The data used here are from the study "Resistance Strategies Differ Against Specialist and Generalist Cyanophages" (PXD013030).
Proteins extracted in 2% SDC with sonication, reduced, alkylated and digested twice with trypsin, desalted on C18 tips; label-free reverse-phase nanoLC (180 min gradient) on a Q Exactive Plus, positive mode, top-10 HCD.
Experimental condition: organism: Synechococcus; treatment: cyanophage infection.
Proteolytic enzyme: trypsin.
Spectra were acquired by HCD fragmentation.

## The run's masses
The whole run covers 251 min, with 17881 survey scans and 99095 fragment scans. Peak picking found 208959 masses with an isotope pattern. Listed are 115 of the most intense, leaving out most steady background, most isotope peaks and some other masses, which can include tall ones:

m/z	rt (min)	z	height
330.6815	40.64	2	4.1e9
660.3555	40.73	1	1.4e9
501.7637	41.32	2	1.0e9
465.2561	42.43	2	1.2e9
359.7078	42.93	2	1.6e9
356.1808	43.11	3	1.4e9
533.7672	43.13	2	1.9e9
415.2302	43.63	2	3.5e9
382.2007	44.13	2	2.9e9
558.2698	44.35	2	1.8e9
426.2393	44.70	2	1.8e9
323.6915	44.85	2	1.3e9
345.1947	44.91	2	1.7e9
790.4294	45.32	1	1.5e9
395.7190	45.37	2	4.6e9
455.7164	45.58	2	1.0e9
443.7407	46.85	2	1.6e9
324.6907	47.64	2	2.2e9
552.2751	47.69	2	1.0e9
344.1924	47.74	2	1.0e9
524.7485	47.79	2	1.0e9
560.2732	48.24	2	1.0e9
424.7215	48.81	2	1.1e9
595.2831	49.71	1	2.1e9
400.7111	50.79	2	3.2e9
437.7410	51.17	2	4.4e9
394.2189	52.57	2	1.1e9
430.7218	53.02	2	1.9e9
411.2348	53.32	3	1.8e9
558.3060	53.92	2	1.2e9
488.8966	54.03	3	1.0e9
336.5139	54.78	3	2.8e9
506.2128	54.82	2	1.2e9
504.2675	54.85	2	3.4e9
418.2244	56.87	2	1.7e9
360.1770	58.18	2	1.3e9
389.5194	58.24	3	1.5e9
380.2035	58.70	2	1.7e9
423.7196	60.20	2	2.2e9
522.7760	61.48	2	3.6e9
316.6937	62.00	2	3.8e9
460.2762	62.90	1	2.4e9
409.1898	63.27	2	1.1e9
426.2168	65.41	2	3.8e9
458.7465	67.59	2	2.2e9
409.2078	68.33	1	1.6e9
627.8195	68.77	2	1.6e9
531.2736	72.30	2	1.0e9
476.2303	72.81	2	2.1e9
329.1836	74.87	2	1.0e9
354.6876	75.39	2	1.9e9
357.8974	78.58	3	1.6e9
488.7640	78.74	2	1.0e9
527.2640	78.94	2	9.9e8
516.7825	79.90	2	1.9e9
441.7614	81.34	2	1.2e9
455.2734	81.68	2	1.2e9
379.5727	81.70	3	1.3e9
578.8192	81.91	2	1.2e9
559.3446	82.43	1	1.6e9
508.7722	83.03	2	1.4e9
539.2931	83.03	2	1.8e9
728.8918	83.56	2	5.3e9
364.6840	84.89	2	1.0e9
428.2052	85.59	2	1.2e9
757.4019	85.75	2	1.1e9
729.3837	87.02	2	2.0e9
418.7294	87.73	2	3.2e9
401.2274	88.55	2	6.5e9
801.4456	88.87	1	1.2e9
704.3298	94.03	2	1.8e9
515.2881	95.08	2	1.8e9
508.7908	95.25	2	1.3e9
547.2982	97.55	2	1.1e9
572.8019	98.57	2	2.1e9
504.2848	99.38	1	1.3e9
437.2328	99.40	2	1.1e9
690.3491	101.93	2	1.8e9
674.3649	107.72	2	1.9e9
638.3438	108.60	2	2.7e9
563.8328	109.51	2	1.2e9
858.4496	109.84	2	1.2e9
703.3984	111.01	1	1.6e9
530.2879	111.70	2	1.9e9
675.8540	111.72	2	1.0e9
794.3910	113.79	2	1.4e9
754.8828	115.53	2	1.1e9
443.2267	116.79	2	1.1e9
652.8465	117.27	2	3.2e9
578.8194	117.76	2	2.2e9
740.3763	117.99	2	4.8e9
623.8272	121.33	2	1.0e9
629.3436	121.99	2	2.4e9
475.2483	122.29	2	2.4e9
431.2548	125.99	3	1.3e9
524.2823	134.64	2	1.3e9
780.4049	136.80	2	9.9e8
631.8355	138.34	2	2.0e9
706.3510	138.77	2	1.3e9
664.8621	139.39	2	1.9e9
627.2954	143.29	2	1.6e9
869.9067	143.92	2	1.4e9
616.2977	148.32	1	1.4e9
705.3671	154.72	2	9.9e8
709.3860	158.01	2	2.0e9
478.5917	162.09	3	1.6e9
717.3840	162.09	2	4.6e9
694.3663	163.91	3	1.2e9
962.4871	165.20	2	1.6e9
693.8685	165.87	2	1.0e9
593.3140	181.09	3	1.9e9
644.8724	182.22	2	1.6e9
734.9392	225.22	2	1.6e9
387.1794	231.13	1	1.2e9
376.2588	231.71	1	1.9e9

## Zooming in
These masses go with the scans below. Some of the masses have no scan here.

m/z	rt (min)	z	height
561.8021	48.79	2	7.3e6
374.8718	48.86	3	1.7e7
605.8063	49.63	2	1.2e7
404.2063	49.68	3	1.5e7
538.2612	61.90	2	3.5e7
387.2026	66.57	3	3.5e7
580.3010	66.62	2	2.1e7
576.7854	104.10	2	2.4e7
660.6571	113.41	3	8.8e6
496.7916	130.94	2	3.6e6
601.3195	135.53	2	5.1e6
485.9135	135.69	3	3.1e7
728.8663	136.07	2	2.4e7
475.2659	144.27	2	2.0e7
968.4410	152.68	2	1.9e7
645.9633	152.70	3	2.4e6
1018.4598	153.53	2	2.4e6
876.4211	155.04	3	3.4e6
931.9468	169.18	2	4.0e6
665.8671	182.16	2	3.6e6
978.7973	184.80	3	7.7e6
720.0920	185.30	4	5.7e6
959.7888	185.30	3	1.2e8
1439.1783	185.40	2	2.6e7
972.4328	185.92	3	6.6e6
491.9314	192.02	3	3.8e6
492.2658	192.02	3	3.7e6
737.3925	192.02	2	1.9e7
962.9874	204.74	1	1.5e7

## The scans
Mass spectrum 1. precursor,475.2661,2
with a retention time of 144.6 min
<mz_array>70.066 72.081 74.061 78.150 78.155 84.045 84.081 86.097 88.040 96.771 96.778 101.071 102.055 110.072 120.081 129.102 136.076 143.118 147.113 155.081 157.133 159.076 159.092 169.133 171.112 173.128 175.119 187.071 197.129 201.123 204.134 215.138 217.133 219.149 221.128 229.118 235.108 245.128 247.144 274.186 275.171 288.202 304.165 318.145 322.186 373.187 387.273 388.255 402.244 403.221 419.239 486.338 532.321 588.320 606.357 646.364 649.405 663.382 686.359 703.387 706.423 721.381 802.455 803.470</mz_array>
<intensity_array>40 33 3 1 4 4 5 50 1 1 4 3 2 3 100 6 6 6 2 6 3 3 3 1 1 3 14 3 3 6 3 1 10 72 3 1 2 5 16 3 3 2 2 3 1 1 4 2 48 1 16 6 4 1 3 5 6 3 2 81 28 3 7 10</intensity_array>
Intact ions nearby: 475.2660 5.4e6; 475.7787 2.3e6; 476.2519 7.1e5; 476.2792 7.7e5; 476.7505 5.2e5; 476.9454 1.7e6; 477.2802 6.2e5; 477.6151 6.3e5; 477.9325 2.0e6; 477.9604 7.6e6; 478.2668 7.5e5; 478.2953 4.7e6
Fragment matches: y1 +R at 175.119; y2 +F at 322.186; y3 +P at 419.239; y4 +L at 532.321; y5 +N at 646.364; y6 +G at 703.387; y7 +V at 802.455; b2 +FV at 247.144; b3 +G at 304.165; y6-NH3 at 686.359; a2 at 219.149; internal PF-CO at 217.133; internal PF at 245.128; Imm-P at 70.066; Imm-V at 72.081; Imm-L/I at 86.097; Imm-F at 120.081
Peptide call: FVGNLPFR [99%]

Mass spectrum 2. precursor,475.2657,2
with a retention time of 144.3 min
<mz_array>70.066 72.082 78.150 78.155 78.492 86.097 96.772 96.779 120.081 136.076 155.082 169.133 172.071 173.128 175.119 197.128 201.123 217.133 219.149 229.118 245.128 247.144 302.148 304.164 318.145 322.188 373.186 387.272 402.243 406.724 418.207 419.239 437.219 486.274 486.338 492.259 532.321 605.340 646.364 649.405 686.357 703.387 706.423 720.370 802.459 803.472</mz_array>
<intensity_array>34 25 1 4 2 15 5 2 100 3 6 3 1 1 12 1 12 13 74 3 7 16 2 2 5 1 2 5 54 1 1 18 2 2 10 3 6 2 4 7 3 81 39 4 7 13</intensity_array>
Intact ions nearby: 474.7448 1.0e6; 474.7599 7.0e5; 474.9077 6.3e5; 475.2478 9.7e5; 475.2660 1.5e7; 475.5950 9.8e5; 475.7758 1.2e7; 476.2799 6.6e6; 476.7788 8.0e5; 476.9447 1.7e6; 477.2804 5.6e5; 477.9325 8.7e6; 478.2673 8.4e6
Same precursor as scan 1 and at about the same time. Recurring here: that scan's b3, y1, y2, y3, y4, y5, y6 and y7.
Fragment matches: y1 +R at 175.119; y2 +F at 322.188; y3 +P at 419.239; y4 +L at 532.321; y5 +N at 646.364; y6 +G at 703.387; y7 +V at 802.459; b2 +FV at 247.144; b3 +G at 304.164; b4 +N at 418.207; y6-NH3 at 686.357; a2 at 219.149; internal GN at 172.071; internal PF-CO at 217.133; internal PF at 245.128; Imm-P at 70.066; Imm-V at 72.082; Imm-L/I at 86.097; Imm-F at 120.081
Peptide call: FVGNLPFR [99%]

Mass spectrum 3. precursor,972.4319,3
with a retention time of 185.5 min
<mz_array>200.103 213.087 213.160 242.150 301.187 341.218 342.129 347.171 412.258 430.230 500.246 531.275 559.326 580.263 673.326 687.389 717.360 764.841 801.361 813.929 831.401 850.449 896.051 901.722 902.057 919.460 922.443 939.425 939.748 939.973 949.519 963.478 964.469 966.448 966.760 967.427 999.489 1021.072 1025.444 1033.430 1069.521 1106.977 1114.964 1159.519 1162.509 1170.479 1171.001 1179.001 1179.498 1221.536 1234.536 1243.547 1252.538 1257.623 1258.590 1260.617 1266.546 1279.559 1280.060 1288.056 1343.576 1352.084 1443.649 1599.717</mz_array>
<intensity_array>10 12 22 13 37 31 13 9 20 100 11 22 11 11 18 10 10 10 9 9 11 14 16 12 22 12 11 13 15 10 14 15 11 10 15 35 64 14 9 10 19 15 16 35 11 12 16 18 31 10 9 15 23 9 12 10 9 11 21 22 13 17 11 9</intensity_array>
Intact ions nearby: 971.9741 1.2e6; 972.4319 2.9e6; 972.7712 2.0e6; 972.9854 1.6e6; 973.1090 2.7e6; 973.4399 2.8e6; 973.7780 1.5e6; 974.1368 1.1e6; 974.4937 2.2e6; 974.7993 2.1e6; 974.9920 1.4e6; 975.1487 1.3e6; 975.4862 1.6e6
Fragment matches: y4 at 430.230; y5 +T at 531.275; y6 +W at 717.360; y7 +N at 831.401; y9 +PA at 999.489; y9^2 at 500.246; y10 +C(cam) at 1159.519; y10^2 at 580.263; y11 +V at 1258.590; y18^2 at 1033.430; y19^2 +Y at 1114.964; y20^2 +Q at 1179.001; y21^2 +F at 1252.538; y22^2 +A at 1288.056; y23^2 +Q at 1352.084; y23^3 at 901.722; b2 +VL at 213.160; b3 +Q at 341.218; b4 +A at 412.258; b5 +F at 559.326; b6 +Q at 687.389; b7 +Y at 850.449; b8 +V at 949.519; y20-NH3^2 at 1170.479; y21-H2O^2 at 1243.547; y22-NH3^2 at 1279.559; y23-NH3^2 at 1343.576; b11-H2O at 1260.617; prec-H2O^3 at 966.448; prec-NH3^3 at 966.760; internal QA at 200.103; internal LQ at 242.150; internal QAF at 347.171; y23^3 M+1 at 902.057; y20^2 M+1 at 1179.498; y22-NH3^2 M+1 at 1280.060
Peptide call: VLQAFQYVQSNPDEVC(cam)PANWTPGEK with a calcium ion in place of two protons (+37.947 Da) (unlocalised) [90%]

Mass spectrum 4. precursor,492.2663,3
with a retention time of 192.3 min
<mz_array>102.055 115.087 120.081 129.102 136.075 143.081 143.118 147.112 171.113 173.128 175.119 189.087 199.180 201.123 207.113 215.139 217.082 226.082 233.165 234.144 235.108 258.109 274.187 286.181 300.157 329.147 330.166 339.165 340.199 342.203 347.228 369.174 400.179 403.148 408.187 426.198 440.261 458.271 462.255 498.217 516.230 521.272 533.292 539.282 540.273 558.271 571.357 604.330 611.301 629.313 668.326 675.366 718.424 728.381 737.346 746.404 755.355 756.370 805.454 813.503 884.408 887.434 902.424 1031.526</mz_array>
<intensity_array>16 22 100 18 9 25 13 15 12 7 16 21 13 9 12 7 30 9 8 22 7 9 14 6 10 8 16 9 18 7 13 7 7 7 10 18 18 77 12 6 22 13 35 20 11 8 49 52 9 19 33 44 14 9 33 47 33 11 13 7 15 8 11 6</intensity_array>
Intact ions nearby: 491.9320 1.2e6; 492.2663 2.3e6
Fragment matches: y1 +K at 147.112; y2 +S at 234.144; y3 +I at 347.228; y6 +QAE at 675.366; y7 +A at 746.404; b5 at 629.313; b6 +V at 728.381; y1-H2O at 129.102; b5-H2O at 611.301; a1 at 102.055
Peptide call: EKIEEVAQAEISK selected as M+1 [95%]

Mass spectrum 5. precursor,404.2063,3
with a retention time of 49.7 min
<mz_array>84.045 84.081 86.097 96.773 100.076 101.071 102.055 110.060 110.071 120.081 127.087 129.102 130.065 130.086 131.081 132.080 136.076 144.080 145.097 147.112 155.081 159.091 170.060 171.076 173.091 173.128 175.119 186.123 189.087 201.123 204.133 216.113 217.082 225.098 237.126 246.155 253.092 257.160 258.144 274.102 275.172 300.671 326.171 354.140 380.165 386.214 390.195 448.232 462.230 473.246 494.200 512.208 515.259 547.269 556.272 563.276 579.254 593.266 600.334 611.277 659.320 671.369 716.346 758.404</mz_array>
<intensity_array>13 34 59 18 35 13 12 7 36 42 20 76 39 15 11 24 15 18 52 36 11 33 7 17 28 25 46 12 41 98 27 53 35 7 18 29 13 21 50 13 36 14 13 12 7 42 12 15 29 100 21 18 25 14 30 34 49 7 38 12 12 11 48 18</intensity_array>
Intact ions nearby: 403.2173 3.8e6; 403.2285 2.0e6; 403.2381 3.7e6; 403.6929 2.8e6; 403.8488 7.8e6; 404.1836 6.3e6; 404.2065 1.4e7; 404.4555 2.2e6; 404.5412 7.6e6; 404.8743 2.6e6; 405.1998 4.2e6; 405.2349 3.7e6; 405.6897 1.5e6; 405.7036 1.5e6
Fragment matches: y1 +K at 147.112; y2 +Q at 275.172; y3 +D at 390.195; y5 +PL at 600.334; y5^2 at 300.671; y6 +A at 671.369; y7 +S at 758.404; y8^2 +H at 448.232; y10^2 +TD at 556.272; b2 +VT at 201.123; b6 at 611.277; y1-H2O at 129.102; y1-NH3 at 130.086; y2-H2O at 257.160; y2-NH3 at 258.144; y10-H2O^2 at 547.269; b6-H2O at 593.266; a2 at 173.128; internal PLD at 326.171; internal TDH at 354.140; Imm-Q-NH3 at 84.045; Imm-K-NH3 at 84.081; Imm-L/I at 86.097; Imm-Q at 101.071; Imm-H at 110.071
Peptide call: VTDHSAPLDQK [99%]

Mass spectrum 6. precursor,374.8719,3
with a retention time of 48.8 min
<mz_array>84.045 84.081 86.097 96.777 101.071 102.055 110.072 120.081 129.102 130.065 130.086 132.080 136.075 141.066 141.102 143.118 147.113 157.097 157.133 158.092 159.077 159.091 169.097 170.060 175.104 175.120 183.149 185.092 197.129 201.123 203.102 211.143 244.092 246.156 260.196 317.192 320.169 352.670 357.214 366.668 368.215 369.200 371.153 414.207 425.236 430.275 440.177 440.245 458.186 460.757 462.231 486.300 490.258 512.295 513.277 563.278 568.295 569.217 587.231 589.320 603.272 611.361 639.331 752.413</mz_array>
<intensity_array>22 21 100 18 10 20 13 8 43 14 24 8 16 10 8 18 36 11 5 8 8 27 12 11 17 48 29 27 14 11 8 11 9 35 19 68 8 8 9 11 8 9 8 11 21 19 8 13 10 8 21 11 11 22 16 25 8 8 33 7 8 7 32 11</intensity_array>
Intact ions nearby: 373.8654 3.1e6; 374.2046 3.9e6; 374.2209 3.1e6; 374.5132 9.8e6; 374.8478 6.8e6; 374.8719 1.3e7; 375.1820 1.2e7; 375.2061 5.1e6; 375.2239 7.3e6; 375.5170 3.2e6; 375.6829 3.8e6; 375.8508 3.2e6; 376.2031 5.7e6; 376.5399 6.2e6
Fragment matches: y1 +R at 175.120; y3 +HG at 369.200; y5 +QA at 568.295; y6 +A at 639.331; y6^2 at 320.169; y7 +I at 752.413; y8^2 +P at 425.236; y9^2 +A at 460.757; b2 +TT at 203.102; y1-NH3 at 158.092; b2-H2O at 185.092; Imm-Q-NH3 at 84.045; Imm-L/I at 86.097; Imm-Q at 101.071; Imm-H at 110.072
Peptide call: TTAPIAQAHGR [99%]

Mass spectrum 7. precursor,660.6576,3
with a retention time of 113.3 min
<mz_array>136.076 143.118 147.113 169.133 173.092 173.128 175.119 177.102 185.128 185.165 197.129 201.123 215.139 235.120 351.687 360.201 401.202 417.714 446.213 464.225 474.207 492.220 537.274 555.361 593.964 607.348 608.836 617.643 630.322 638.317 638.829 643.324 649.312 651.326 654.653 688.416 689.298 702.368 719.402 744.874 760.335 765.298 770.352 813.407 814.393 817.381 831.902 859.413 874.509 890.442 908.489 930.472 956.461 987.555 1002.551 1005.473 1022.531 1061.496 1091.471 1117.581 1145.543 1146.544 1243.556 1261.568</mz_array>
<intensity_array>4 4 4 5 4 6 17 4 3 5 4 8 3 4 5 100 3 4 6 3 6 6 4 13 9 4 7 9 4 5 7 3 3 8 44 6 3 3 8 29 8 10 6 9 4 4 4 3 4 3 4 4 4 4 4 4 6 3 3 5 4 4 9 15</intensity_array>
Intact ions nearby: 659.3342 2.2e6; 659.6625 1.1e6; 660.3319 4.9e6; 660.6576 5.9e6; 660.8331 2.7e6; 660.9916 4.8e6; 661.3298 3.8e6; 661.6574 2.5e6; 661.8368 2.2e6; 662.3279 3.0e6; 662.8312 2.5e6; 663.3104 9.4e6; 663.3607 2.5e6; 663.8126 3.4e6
Fragment matches: y1 +R at 175.119; y6^2 at 360.201; y7^2 +D at 417.714; y11^2 at 638.829; y13^2 +PD at 744.874; y14^2 +H at 813.407; y16^2 +GP at 890.442; y16^3 at 593.964; y17^3 +A at 617.643; b5 at 492.220; b8 +PDI at 817.381; b9 +L at 930.472; b11 +SE at 1146.544; b12 +D at 1261.568; y6-NH3 at 702.368; y6-NH3^2 at 351.687; y11-NH3^2 at 630.322; b5-H2O at 474.207; b12-H2O at 1243.556; a2 at 173.092; a5 at 464.225; prec-H2O^3 at 654.653; internal LS-CO at 173.128; internal LS at 201.123; internal PH at 235.120; Imm-Y at 136.076
Peptide call: EAGPHPDILSEDPAGYRR [99%]

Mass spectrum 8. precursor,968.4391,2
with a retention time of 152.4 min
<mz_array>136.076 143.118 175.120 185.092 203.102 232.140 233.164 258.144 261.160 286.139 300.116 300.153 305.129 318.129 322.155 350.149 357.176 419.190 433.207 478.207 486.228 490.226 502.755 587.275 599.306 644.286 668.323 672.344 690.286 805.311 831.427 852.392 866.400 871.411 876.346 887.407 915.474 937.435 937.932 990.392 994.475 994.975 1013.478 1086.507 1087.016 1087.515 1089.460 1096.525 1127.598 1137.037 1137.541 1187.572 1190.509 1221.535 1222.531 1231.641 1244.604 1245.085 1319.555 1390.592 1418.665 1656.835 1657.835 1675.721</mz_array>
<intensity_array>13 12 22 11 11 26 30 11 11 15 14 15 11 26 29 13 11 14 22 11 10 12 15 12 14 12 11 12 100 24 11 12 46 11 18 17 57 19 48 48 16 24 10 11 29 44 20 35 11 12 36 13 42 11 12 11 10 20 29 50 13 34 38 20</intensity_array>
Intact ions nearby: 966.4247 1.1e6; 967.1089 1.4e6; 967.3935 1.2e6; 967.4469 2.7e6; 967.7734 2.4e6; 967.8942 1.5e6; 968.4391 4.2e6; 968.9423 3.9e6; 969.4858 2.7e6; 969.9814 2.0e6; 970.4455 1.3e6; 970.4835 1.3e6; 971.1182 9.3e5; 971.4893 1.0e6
Fragment matches: y1 +R at 175.120; y2 +G at 232.140; y4 +MD at 478.207; y6 +PD at 690.286; y7 +D at 805.311; y8 +A at 876.346; y9 +N at 990.392; y10 +V at 1089.460; y11 +T at 1190.509; y12 +E at 1319.555; y13 +A at 1390.592; y16 +N(deam)GI at 1675.721; b2 +FI at 261.160; b4 +N(deam)G at 433.207; a2 at 233.164; internal IN(deam)G at 286.139; internal N(deam)GIA at 357.176
Peptide call: FIN(deam)GIAETVNADPDMDGR [98%]

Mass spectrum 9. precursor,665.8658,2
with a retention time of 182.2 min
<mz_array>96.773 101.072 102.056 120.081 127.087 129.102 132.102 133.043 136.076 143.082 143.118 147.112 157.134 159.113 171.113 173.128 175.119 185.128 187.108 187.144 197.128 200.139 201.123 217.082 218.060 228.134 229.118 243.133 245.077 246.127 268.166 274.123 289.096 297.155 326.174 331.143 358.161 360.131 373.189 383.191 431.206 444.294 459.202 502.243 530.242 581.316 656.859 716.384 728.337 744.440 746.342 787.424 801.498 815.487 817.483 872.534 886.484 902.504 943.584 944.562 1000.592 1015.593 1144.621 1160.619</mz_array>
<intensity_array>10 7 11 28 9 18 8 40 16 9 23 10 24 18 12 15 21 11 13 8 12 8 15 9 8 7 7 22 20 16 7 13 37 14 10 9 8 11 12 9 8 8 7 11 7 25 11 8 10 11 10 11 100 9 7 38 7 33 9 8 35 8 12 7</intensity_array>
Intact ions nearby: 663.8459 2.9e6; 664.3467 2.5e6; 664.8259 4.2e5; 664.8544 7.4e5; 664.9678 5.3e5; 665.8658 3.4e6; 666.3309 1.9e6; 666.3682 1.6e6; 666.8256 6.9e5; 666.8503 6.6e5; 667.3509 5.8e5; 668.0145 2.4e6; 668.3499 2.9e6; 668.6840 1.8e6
Fragment matches: y1 +R at 175.119; y4 +AVV at 444.294; y7 +PFL at 801.498; y8 +A at 872.534; y10 +GA at 1000.592; y11 +C(cam) at 1160.619; b2 +GL at 171.113; b3 +C(cam) at 331.143; b5 +GA at 459.202; b6 +A at 530.242; a2 at 143.118; a5 at 431.206; a6 at 502.243; prec-H2O^2 at 656.859; internal C(cam)GA at 289.096; internal GAAP at 297.155; internal C(cam)GAA at 360.131; Imm-F at 120.081; Imm-C(cam) at 133.043
Peptide call: GLC(cam)GAAPFLAVVR [99%]

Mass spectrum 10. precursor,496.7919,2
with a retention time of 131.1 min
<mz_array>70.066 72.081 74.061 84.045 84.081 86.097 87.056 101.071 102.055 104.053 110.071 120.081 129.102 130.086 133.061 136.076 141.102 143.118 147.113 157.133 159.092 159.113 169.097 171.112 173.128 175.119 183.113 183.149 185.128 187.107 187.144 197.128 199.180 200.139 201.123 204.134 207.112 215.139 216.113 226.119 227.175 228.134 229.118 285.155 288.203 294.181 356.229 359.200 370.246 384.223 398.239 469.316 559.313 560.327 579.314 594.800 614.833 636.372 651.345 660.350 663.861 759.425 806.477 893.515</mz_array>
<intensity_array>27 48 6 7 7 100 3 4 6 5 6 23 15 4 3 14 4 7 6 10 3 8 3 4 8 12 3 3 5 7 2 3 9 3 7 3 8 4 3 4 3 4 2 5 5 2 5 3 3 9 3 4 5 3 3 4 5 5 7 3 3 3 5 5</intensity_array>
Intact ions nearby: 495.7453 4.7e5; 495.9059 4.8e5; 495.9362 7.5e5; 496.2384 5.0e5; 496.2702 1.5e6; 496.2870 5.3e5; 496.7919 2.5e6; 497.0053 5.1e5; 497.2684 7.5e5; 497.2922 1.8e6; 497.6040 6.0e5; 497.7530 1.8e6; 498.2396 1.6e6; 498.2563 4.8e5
Fragment matches: y1 +K at 147.113; y6 at 636.372; y8 +GL at 806.477; y9 +S at 893.515; b2 +VS at 187.107; y1-H2O at 129.102; y1-NH3 at 130.086; y2-H2O at 200.139; y2-NH3 at 201.123; b2-H2O at 169.097; b3-H2O at 226.119; a2 at 159.113; internal GL-CO at 143.118; internal GL at 171.112; internal LT-CO at 187.144; internal LT-H2O at 197.128; internal LT at 215.139; Imm-V at 72.081; Imm-T at 74.061; Imm-K-NH3 at 84.081; Imm-L/I at 86.097; Imm-F at 120.081
Peptide call: VSGLTAFVAK [90%]

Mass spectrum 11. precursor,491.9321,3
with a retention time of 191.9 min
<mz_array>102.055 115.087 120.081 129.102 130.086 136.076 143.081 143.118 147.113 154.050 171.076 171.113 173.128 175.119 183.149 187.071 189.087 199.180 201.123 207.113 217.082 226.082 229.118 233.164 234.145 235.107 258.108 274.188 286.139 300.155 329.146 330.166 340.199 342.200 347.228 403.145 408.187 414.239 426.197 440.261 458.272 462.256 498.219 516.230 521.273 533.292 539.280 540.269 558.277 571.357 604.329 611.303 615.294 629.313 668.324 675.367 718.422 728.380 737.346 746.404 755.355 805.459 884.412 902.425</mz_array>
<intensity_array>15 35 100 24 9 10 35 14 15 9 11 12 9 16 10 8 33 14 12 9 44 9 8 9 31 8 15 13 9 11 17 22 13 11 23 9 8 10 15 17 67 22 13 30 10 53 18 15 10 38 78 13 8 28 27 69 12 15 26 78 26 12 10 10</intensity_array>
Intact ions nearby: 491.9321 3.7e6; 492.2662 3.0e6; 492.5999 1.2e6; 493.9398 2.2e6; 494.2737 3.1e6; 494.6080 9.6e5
Fragment matches: y1 +K at 147.113; y2 +S at 234.145; y3 +I at 347.228; y6 +QAE at 675.367; y7 +A at 746.404; b5 at 629.313; b6 +V at 728.380; y1-H2O at 129.102; y1-NH3 at 130.086; y8-H2O^2 at 414.239; b5-H2O at 611.303; a1 at 102.055; internal EVA at 300.155; internal QAE at 329.146; internal EIS at 330.166
Peptide call: EKIEEVAQAEISK [95%]

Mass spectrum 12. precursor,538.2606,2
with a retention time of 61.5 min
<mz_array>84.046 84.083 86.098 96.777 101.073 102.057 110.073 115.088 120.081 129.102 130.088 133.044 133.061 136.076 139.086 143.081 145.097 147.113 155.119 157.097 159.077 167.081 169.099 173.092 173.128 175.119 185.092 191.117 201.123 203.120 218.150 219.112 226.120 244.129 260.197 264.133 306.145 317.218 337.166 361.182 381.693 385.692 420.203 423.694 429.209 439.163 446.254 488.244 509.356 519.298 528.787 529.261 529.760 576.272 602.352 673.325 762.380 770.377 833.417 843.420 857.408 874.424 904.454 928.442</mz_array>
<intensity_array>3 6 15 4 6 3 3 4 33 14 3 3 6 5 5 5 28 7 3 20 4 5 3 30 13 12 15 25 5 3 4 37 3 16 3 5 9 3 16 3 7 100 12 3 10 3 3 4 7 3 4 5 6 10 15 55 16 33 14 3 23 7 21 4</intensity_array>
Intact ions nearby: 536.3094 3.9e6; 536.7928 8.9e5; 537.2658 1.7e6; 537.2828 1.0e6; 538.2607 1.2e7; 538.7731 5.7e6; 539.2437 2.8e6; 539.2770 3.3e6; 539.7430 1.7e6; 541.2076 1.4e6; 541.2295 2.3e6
Fragment matches: y1 +R at 175.119; y3 +GE at 361.182; y5 +SQ at 576.272; y6 +P at 673.325; y6^2 at 337.166; y7 +P at 770.377; y7^2 at 385.692; y8 +S at 857.408; y8^2 at 429.209; y9 +A at 928.442; b2 +FA at 219.112; b3 +S at 306.145; y8-H2O^2 at 420.203; a2 at 191.117; prec-H2O^2 at 529.261; internal SP-CO at 157.097; internal AS at 159.077; internal SP-H2O at 167.081; internal SP at 185.092; Imm-F at 120.081; prec-H2O^2 M+1 at 529.760
Peptide call: FASPPSQGER [99%]

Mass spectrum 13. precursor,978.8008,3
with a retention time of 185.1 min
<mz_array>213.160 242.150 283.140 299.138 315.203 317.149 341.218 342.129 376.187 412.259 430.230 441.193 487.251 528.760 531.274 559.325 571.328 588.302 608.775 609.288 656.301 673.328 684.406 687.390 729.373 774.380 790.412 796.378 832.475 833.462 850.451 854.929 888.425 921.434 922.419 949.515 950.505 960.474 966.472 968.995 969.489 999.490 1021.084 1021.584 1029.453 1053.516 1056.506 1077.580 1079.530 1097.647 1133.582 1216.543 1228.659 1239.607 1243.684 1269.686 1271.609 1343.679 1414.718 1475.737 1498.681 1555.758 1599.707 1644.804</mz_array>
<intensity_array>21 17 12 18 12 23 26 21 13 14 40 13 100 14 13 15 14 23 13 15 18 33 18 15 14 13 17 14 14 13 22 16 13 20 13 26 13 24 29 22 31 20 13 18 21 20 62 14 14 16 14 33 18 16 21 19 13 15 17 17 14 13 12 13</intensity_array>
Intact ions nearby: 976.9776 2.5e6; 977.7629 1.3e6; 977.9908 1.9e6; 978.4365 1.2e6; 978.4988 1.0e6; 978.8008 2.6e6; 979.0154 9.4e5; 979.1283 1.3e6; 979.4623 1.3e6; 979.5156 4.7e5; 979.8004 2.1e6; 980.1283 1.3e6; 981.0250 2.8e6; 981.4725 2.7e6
Relative to scan 3, the neutral mass is about 19.11 Da heavier. The peaks in common include that scan's b2, b3, b4, b5, b6, b7 and b8.
Fragment matches: y4 at 487.251; y5 +T at 588.302; y6 +W at 774.380; y7 +N at 888.425; y9 +PA at 1056.506; y9^2 at 528.760; y10 +C(cam) at 1216.543; y10^2 at 608.775; b2 +VL at 213.160; b3 +Q at 341.218; b4 +A at 412.259; b5 +F at 559.325; b6 +Q at 687.390; b7 +Y at 850.451; b8 +V at 949.515; b9 +Q at 1077.580; internal PAN at 283.140; internal PDE at 342.129
Peptide call: VLQAFQYVQSNPDEVC(cam)PANWTPGE(cam)K [60%] or VLQAFQYVQSNPDEVC(cam)PANWTPGEK(cam) [10%]
The fragments leave the site open.

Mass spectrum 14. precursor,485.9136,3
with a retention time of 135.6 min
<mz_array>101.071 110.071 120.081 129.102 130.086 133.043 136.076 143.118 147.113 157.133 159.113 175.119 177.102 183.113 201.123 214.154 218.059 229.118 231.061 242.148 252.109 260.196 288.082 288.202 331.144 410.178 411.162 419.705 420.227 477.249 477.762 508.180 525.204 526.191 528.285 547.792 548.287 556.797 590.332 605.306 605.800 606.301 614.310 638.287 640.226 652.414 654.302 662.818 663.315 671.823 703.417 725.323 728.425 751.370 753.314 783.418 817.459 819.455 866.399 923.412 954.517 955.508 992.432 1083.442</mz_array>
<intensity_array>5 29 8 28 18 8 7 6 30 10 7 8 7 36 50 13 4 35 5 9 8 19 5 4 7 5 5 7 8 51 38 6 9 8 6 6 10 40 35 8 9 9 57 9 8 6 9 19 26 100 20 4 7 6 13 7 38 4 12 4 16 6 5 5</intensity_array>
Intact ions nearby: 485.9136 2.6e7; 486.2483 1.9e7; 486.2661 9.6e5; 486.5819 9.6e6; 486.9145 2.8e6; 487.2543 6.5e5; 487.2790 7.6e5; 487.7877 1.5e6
Fragment matches: y1 +K at 147.113; y2 +L at 260.196; y3 +C(cam) at 420.227; y4 +G at 477.249; y5 +L at 590.332; y6 +L at 703.417; y7 +N at 817.459; y8 +H at 954.517; y8^2 at 477.762; y9^2 +T at 528.285; y10^2 +G at 556.797; y11^2 +D at 614.310; y12^2 +D at 671.823; b2 +LD at 229.118; b7 at 753.314; b8 +L at 866.399; y1-H2O at 129.102; y1-NH3 at 130.086; y10-H2O^2 at 547.792; y10-NH3^2 at 548.287; y11-H2O^2 at 605.306; y11-NH3^2 at 605.800; y12-H2O^2 at 662.818; y12-NH3^2 at 663.315; a2 at 201.123; a7 at 725.323; internal GC(cam) at 218.059; internal DD at 231.061; internal HN at 252.109; internal DDG at 288.082; internal LGC(cam) at 331.144; internal GTHN at 410.178; internal DGTH at 411.162; Imm-H at 110.071; Imm-C(cam) at 133.043; y11-NH3^2 M+1 at 606.301
Peptide call: LDDGTHNLLGC(cam)LK [99%]

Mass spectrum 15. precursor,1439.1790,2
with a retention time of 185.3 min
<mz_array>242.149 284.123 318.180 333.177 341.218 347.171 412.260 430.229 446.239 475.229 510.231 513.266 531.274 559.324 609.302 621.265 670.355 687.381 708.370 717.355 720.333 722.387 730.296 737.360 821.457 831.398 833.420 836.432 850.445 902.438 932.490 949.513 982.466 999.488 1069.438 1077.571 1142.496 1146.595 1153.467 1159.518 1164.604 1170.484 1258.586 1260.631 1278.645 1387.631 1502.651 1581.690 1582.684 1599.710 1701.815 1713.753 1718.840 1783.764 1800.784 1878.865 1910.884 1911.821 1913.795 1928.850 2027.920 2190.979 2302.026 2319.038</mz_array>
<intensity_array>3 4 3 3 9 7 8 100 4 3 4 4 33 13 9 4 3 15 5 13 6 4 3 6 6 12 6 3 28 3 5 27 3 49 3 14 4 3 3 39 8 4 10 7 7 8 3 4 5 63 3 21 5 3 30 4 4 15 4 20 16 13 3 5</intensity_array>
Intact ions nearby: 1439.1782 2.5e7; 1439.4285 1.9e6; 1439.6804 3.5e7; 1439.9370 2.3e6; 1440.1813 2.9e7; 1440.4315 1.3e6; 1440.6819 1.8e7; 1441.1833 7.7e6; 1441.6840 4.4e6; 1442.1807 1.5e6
Against scan 3, the neutral mass is about 37.93 Da lighter. Recurring here: that scan's b8, y4, y5, y6, y7, y9, y10 and y11.
Fragment matches: y3 +GEK at 333.177; y4 +P at 430.229; y5 +T at 531.274; y6 +W at 717.355; y7 +N at 831.398; y8 +A at 902.438; y9 +P at 999.488; y10 +C(cam) at 1159.518; y11 +V at 1258.586; y12 +E at 1387.631; y13 +D at 1502.651; y14 +P at 1599.710; y15 +N at 1713.753; y16 +S at 1800.784; y17 +Q at 1928.850; y18 +V at 2027.920; y19 +Y at 2190.979; y20 +Q at 2319.038; b3 +VLQ at 341.218; b5 +AF at 559.324; b6 +Q at 687.381; b7 +Y at 850.445; b8 +V at 949.513; b9 +Q at 1077.571; b10 +S at 1164.604; b11 +N at 1278.645; b15 at 1718.840; b16 +C(cam) at 1878.865; y5-H2O at 513.266; y9-NH3 at 982.466; y10-NH3 at 1142.496; y14-H2O at 1581.690; y14-NH3 at 1582.684; y16-NH3 at 1783.764; y17-NH3 at 1911.821; b6-NH3 at 670.355; b7-NH3 at 833.420; b8-NH3 at 932.490; b10-H2O at 1146.595; b11-H2O at 1260.631; b15-NH3 at 1701.815; internal LQ at 242.149; internal PGE at 284.123; internal QAF at 347.171; internal QAFQ at 475.229; internal AFQY at 510.231
Peptide call: VLQAFQYVQSNPDEVC(cam)PANWTPGEK [99%]

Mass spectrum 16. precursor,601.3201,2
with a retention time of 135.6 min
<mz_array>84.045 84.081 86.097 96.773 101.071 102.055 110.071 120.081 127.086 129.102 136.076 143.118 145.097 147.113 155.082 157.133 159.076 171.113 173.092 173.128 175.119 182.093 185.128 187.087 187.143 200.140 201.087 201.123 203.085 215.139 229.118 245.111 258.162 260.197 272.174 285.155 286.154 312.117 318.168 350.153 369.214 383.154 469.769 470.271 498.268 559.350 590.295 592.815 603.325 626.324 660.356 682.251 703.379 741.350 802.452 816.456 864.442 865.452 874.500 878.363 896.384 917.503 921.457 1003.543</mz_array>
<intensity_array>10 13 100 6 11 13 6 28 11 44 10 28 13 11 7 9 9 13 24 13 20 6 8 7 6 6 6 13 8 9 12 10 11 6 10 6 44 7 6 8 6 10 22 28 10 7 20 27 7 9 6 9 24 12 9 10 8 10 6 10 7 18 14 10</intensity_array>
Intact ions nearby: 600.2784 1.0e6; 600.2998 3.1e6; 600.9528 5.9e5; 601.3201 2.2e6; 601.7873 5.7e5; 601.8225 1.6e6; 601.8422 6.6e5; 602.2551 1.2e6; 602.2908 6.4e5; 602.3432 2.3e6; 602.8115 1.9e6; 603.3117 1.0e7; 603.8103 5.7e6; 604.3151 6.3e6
Fragment matches: y1 +R at 175.119; y5 at 590.295; y6 +L at 703.379; y7 +V at 802.452; b2-H2O at 182.093; b3-NH3 at 312.117; b4-NH3 at 383.154; a1 at 101.071; prec-NH3^2 at 592.815; Imm-E-H2O at 84.045; Imm-L/I at 86.097; Imm-E at 102.055
Peptide call: QAEAVLGWTAR [90%]

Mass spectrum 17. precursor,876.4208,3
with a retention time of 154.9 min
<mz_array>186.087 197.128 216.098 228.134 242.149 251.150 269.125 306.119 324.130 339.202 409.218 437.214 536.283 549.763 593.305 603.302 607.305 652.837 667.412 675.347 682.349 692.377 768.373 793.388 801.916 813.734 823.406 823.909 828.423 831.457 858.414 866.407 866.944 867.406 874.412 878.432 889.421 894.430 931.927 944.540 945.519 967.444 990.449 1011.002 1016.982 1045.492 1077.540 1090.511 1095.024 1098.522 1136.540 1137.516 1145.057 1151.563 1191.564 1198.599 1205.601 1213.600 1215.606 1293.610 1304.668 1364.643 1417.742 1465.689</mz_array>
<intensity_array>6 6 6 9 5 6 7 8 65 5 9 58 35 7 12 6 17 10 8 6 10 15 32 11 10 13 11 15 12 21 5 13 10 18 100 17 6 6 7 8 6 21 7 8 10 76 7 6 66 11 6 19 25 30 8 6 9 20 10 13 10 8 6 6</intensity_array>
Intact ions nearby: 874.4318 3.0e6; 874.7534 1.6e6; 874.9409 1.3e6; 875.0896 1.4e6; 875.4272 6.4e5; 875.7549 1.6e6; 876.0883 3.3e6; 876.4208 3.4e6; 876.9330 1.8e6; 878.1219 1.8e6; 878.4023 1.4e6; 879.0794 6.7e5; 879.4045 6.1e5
Fragment matches: y12^2 at 682.349; y14^2 +GD at 768.373; y16^2 +PD at 874.412; y17^2 +D at 931.927; y18^2 +A at 967.444; y19^2 +V at 1016.982; y20^2 +G at 1045.492; y21^2 +V at 1095.024; y22^2 +L at 1151.563; y23^3 +H at 813.734; b3 +DAH at 324.130; b4 +L at 437.214; b5 +V at 536.283; b6 +G at 593.305; b7 +V at 692.377; b9 +AD at 878.432; b11 +PD at 1090.511; b3-H2O at 306.119; a4 at 409.218; internal GVA at 228.134; internal GAL at 242.149; internal HL at 251.150
Peptide call: DAHLVGVADPDGDRGALAVEQFGC(cam)R selected as M+2 [90%]

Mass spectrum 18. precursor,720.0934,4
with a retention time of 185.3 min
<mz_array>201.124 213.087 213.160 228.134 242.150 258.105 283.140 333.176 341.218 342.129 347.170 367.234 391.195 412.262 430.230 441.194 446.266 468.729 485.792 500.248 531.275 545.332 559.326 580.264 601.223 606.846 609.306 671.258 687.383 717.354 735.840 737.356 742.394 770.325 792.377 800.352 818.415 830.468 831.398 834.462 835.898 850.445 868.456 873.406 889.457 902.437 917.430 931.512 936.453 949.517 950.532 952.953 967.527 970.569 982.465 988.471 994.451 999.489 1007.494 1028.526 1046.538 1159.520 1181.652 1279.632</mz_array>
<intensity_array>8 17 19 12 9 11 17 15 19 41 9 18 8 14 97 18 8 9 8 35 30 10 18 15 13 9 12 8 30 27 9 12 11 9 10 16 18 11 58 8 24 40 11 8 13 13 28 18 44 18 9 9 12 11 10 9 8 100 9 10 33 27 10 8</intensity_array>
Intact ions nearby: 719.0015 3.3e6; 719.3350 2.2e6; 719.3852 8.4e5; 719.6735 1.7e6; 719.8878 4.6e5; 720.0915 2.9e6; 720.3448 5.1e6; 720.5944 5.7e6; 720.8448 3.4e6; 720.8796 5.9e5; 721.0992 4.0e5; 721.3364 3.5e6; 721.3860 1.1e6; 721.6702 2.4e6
The same neutral mass as scan 15, at another charge and at about the same time. Shared peaks include scan 15's y3, y4, y5, y6, y7, y8, y9 and y10.
Fragment matches: y3 +GEK at 333.176; y4 +P at 430.230; y5 +T at 531.275; y6 +W at 717.354; y7 +N at 831.398; y8 +A at 902.437; y9 +P at 999.489; y9^2 at 500.248; y10 +C(cam) at 1159.520; y10^2 at 580.264; y14^2 at 800.352; b2 +VL at 213.160; b3 +Q at 341.218; b5 +AF at 559.326; b6 +Q at 687.383; b7 +Y at 850.445; b8 +V at 949.517; y9-NH3 at 982.465; b8-H2O at 931.512; internal PD at 213.087; internal VQ at 228.134; internal LQ at 242.150; internal PAN at 283.140; internal PDE at 342.129; internal QAF at 347.170; internal QYV at 391.195; internal PDEV at 441.194
Peptide call: VLQAFQYVQSNPDEVC(cam)PANWTPGEK [99%]

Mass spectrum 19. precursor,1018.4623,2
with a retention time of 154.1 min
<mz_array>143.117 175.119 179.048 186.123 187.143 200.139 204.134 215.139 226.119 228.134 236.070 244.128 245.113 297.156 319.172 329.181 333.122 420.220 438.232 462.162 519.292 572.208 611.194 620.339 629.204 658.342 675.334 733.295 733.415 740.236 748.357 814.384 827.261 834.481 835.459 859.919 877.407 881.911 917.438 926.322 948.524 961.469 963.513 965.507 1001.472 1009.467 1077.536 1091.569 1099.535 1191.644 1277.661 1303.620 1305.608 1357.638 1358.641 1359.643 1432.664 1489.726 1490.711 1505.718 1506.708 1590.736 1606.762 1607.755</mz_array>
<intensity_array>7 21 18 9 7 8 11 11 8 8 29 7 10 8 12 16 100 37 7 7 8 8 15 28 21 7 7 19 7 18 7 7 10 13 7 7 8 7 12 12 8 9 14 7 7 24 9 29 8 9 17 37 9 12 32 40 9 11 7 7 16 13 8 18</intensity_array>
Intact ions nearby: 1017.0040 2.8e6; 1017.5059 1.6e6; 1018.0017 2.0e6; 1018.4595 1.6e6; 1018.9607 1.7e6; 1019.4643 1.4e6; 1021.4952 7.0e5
Fragment matches: y2 +GK at 204.134; y4 +SF at 438.232; y6 +YF at 748.357; y7 +E at 877.407; y9 +TV at 1077.536; y11 +PE at 1303.620; y12 +E at 1432.664; y14 +GT at 1590.736; y15^2 +K at 859.919; y16^2 +D at 917.438; b7 at 733.295; y2-H2O at 186.123; y4-H2O at 420.220; prec-H2O^2 at 1009.467
Peptide call: SDDKGTEPETVEYFSFGK [99%]

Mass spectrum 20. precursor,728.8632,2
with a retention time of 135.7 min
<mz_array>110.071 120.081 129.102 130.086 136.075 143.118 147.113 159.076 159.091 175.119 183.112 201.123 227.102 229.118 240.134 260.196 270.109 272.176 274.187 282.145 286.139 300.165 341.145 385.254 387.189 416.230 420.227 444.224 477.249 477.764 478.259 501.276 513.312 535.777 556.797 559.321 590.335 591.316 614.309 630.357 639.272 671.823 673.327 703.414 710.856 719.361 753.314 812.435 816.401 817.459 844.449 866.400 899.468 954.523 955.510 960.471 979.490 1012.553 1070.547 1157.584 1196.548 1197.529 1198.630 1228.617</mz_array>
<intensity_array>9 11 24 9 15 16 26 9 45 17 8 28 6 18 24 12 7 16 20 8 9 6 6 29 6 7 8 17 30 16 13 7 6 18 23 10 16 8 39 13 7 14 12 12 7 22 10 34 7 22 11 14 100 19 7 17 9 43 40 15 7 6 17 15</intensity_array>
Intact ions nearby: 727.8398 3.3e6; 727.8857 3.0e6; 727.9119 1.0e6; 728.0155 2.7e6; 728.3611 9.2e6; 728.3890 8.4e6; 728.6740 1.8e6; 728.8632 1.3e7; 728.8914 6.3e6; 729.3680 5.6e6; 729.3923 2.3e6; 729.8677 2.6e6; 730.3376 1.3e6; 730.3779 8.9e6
Fragment matches: y1 +K at 147.113; y2 +L at 260.196; y3 +C(cam) at 420.227; y4 +G at 477.249; y5 +L at 590.335; y6 +L at 703.414; y7 +N at 817.459; y8 +H at 954.523; y8^2 at 477.764; y10^2 +GT at 556.797; y11^2 +D at 614.309; y12^2 +D at 671.823; b2 +LD at 229.118; b6 at 639.272; b7 +N at 753.314; b8 +L at 866.400; b9 +L at 979.490; b11 +GC(cam) at 1196.548; y1-H2O at 129.102; y1-NH3 at 130.086; a2 at 201.123; prec-H2O^2 at 719.361; internal LLGC(cam) at 444.224; Imm-H at 110.071
Peptide call: LDDGTHNLLGC(cam)LK selected as M+1 [90%]

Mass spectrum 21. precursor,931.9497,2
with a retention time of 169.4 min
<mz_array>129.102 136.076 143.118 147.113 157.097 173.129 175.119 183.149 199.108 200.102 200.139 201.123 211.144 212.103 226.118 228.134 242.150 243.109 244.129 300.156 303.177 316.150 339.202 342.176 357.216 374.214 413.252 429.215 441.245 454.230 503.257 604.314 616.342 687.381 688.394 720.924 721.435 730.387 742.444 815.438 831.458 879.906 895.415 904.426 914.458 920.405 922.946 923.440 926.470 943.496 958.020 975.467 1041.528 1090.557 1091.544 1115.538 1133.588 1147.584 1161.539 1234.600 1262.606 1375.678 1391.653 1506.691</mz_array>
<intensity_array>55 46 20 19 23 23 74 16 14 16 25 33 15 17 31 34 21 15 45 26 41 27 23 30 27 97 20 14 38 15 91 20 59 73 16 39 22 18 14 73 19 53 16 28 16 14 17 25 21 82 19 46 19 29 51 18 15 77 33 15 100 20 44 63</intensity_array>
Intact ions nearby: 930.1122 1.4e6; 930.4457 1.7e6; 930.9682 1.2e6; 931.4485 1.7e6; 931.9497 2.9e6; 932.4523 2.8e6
Fragment matches: y1 +R at 175.119; y2 +Q at 303.177; y3 +A at 374.214; y8 at 904.426; y9 +A at 975.467; y10 +W at 1161.539; y11 +T at 1262.606; y12 +L at 1375.678; b3-H2O at 212.103; internal DAI at 300.156
Peptide call: ASAEQLTWAC(cam)ADAIAQR selected as M+1 [99%]

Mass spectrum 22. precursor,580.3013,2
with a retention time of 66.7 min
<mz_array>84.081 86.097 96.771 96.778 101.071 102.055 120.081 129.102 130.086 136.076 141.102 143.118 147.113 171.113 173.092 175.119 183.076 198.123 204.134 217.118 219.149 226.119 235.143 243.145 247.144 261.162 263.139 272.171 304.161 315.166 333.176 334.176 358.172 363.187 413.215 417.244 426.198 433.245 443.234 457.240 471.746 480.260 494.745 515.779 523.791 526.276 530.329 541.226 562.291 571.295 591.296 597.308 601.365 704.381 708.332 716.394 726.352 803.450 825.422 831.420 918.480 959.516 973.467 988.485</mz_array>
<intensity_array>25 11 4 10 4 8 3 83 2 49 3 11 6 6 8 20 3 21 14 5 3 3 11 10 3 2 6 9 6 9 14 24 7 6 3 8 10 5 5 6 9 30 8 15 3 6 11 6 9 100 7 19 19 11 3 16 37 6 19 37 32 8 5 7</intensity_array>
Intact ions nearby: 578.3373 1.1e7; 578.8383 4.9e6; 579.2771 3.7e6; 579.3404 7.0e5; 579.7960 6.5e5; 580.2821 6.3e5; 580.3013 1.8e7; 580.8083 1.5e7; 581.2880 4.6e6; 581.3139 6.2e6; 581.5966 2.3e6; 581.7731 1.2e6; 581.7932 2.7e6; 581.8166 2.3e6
Fragment matches: y1 +R at 175.119; y2 +E at 304.161; y3 +I at 417.244; y4 +L at 530.329; y5 +A at 601.365; y6 +D at 716.394; y7 +D at 831.420; y8 +K at 959.516; y8^2 at 480.260; y9^2 +A at 515.779; y8-NH3^2 at 471.746; b2-H2O at 183.076; b4-H2O at 426.198; b5-H2O at 541.226; a1 at 102.055; a2 at 173.092; prec-H2O^2 at 571.295; internal AKD at 315.166; Imm-K-NH3 at 84.081; Imm-L/I at 86.097
Peptide call: EAKDDALIER [99%]

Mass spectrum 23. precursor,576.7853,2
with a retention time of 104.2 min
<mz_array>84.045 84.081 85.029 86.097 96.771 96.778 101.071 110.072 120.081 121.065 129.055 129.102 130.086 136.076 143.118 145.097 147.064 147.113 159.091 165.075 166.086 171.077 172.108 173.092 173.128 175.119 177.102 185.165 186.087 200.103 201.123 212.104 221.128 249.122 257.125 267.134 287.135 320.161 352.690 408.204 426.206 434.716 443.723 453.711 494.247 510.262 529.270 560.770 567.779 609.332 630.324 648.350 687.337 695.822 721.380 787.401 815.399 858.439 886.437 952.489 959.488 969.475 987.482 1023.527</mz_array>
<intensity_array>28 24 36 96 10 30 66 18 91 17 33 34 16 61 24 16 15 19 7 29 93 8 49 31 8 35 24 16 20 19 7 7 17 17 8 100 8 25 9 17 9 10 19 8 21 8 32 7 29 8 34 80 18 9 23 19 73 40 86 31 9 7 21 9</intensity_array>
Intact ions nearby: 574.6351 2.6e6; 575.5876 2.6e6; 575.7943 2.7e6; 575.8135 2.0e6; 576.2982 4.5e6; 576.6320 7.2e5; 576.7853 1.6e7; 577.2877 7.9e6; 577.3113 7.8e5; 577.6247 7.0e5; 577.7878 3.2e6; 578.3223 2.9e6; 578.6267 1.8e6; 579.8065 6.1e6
Fragment matches: y1 +F at 166.086; y2 +T at 267.134; b5 at 529.270; b6 +T at 630.324; b7 +G at 687.337; b8 +Q at 815.399; b8^2 at 408.204; b9 +A at 886.437; b9^2 at 443.723; b10 +T at 987.482; b10^2 at 494.247; y2-H2O at 249.122; y3-H2O at 320.161; b9-H2O^2 at 434.716; b10-H2O at 969.475; a8 at 787.401; a9 at 858.439; a10 at 959.488; prec-H2O^2 at 567.779; internal AT-CO at 145.097; internal QA-CO at 172.108; internal AT at 173.092; internal GQ at 186.087; internal QA at 200.103; internal GQA at 257.125; internal TGQ at 287.135; Imm-Q-NH3 at 84.045; Imm-L/I at 86.097; Imm-Q at 101.071; Imm-F at 120.081
Peptide call: SRDGLTGQATF [99%]

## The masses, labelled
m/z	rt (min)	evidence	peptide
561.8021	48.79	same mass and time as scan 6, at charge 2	TTAPIAQAHGR
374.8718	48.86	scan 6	TTAPIAQAHGR
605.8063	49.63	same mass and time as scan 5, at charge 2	VTDHSAPLDQK
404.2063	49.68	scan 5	VTDHSAPLDQK
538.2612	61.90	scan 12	FASPPSQGER
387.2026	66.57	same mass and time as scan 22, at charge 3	EAKDDALIER
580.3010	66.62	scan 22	EAKDDALIER
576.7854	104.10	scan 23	SRDGLTGQATF
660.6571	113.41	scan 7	EAGPHPDILSEDPAGYRR
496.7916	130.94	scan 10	VSGLTAFVAK
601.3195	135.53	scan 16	QAEAVLGWTAR
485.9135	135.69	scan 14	LDDGTHNLLGC(cam)LK
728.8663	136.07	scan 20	LDDGTHNLLGC(cam)LK selected as M+1
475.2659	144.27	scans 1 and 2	FVGNLPFR
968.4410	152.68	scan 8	FIN(deam)GIAETVNADPDMDGR
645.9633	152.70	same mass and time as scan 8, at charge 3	FIN(deam)GIAETVNADPDMDGR
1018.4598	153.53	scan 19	SDDKGTEPETVEYFSFGK
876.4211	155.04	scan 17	DAHLVGVADPDGDRGALAVEQFGC(cam)R selected as M+2
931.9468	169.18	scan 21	ASAEQLTWAC(cam)ADAIAQR selected as M+1
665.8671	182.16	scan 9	GLC(cam)GAAPFLAVVR
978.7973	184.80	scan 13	VLQAFQYVQSNPDEVC(cam)PANWTPGE(cam)K (uncertain)
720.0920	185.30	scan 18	VLQAFQYVQSNPDEVC(cam)PANWTPGEK
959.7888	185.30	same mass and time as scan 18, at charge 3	VLQAFQYVQSNPDEVC(cam)PANWTPGEK
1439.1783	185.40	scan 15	VLQAFQYVQSNPDEVC(cam)PANWTPGEK
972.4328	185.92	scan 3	VLQAFQYVQSNPDEVC(cam)PANWTPGEK with a calcium ion in place of two protons (+37.947 Da) (unlocalised)
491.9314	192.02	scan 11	EKIEEVAQAEISK
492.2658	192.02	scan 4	EKIEEVAQAEISK selected as M+1
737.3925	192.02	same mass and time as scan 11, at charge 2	EKIEEVAQAEISK
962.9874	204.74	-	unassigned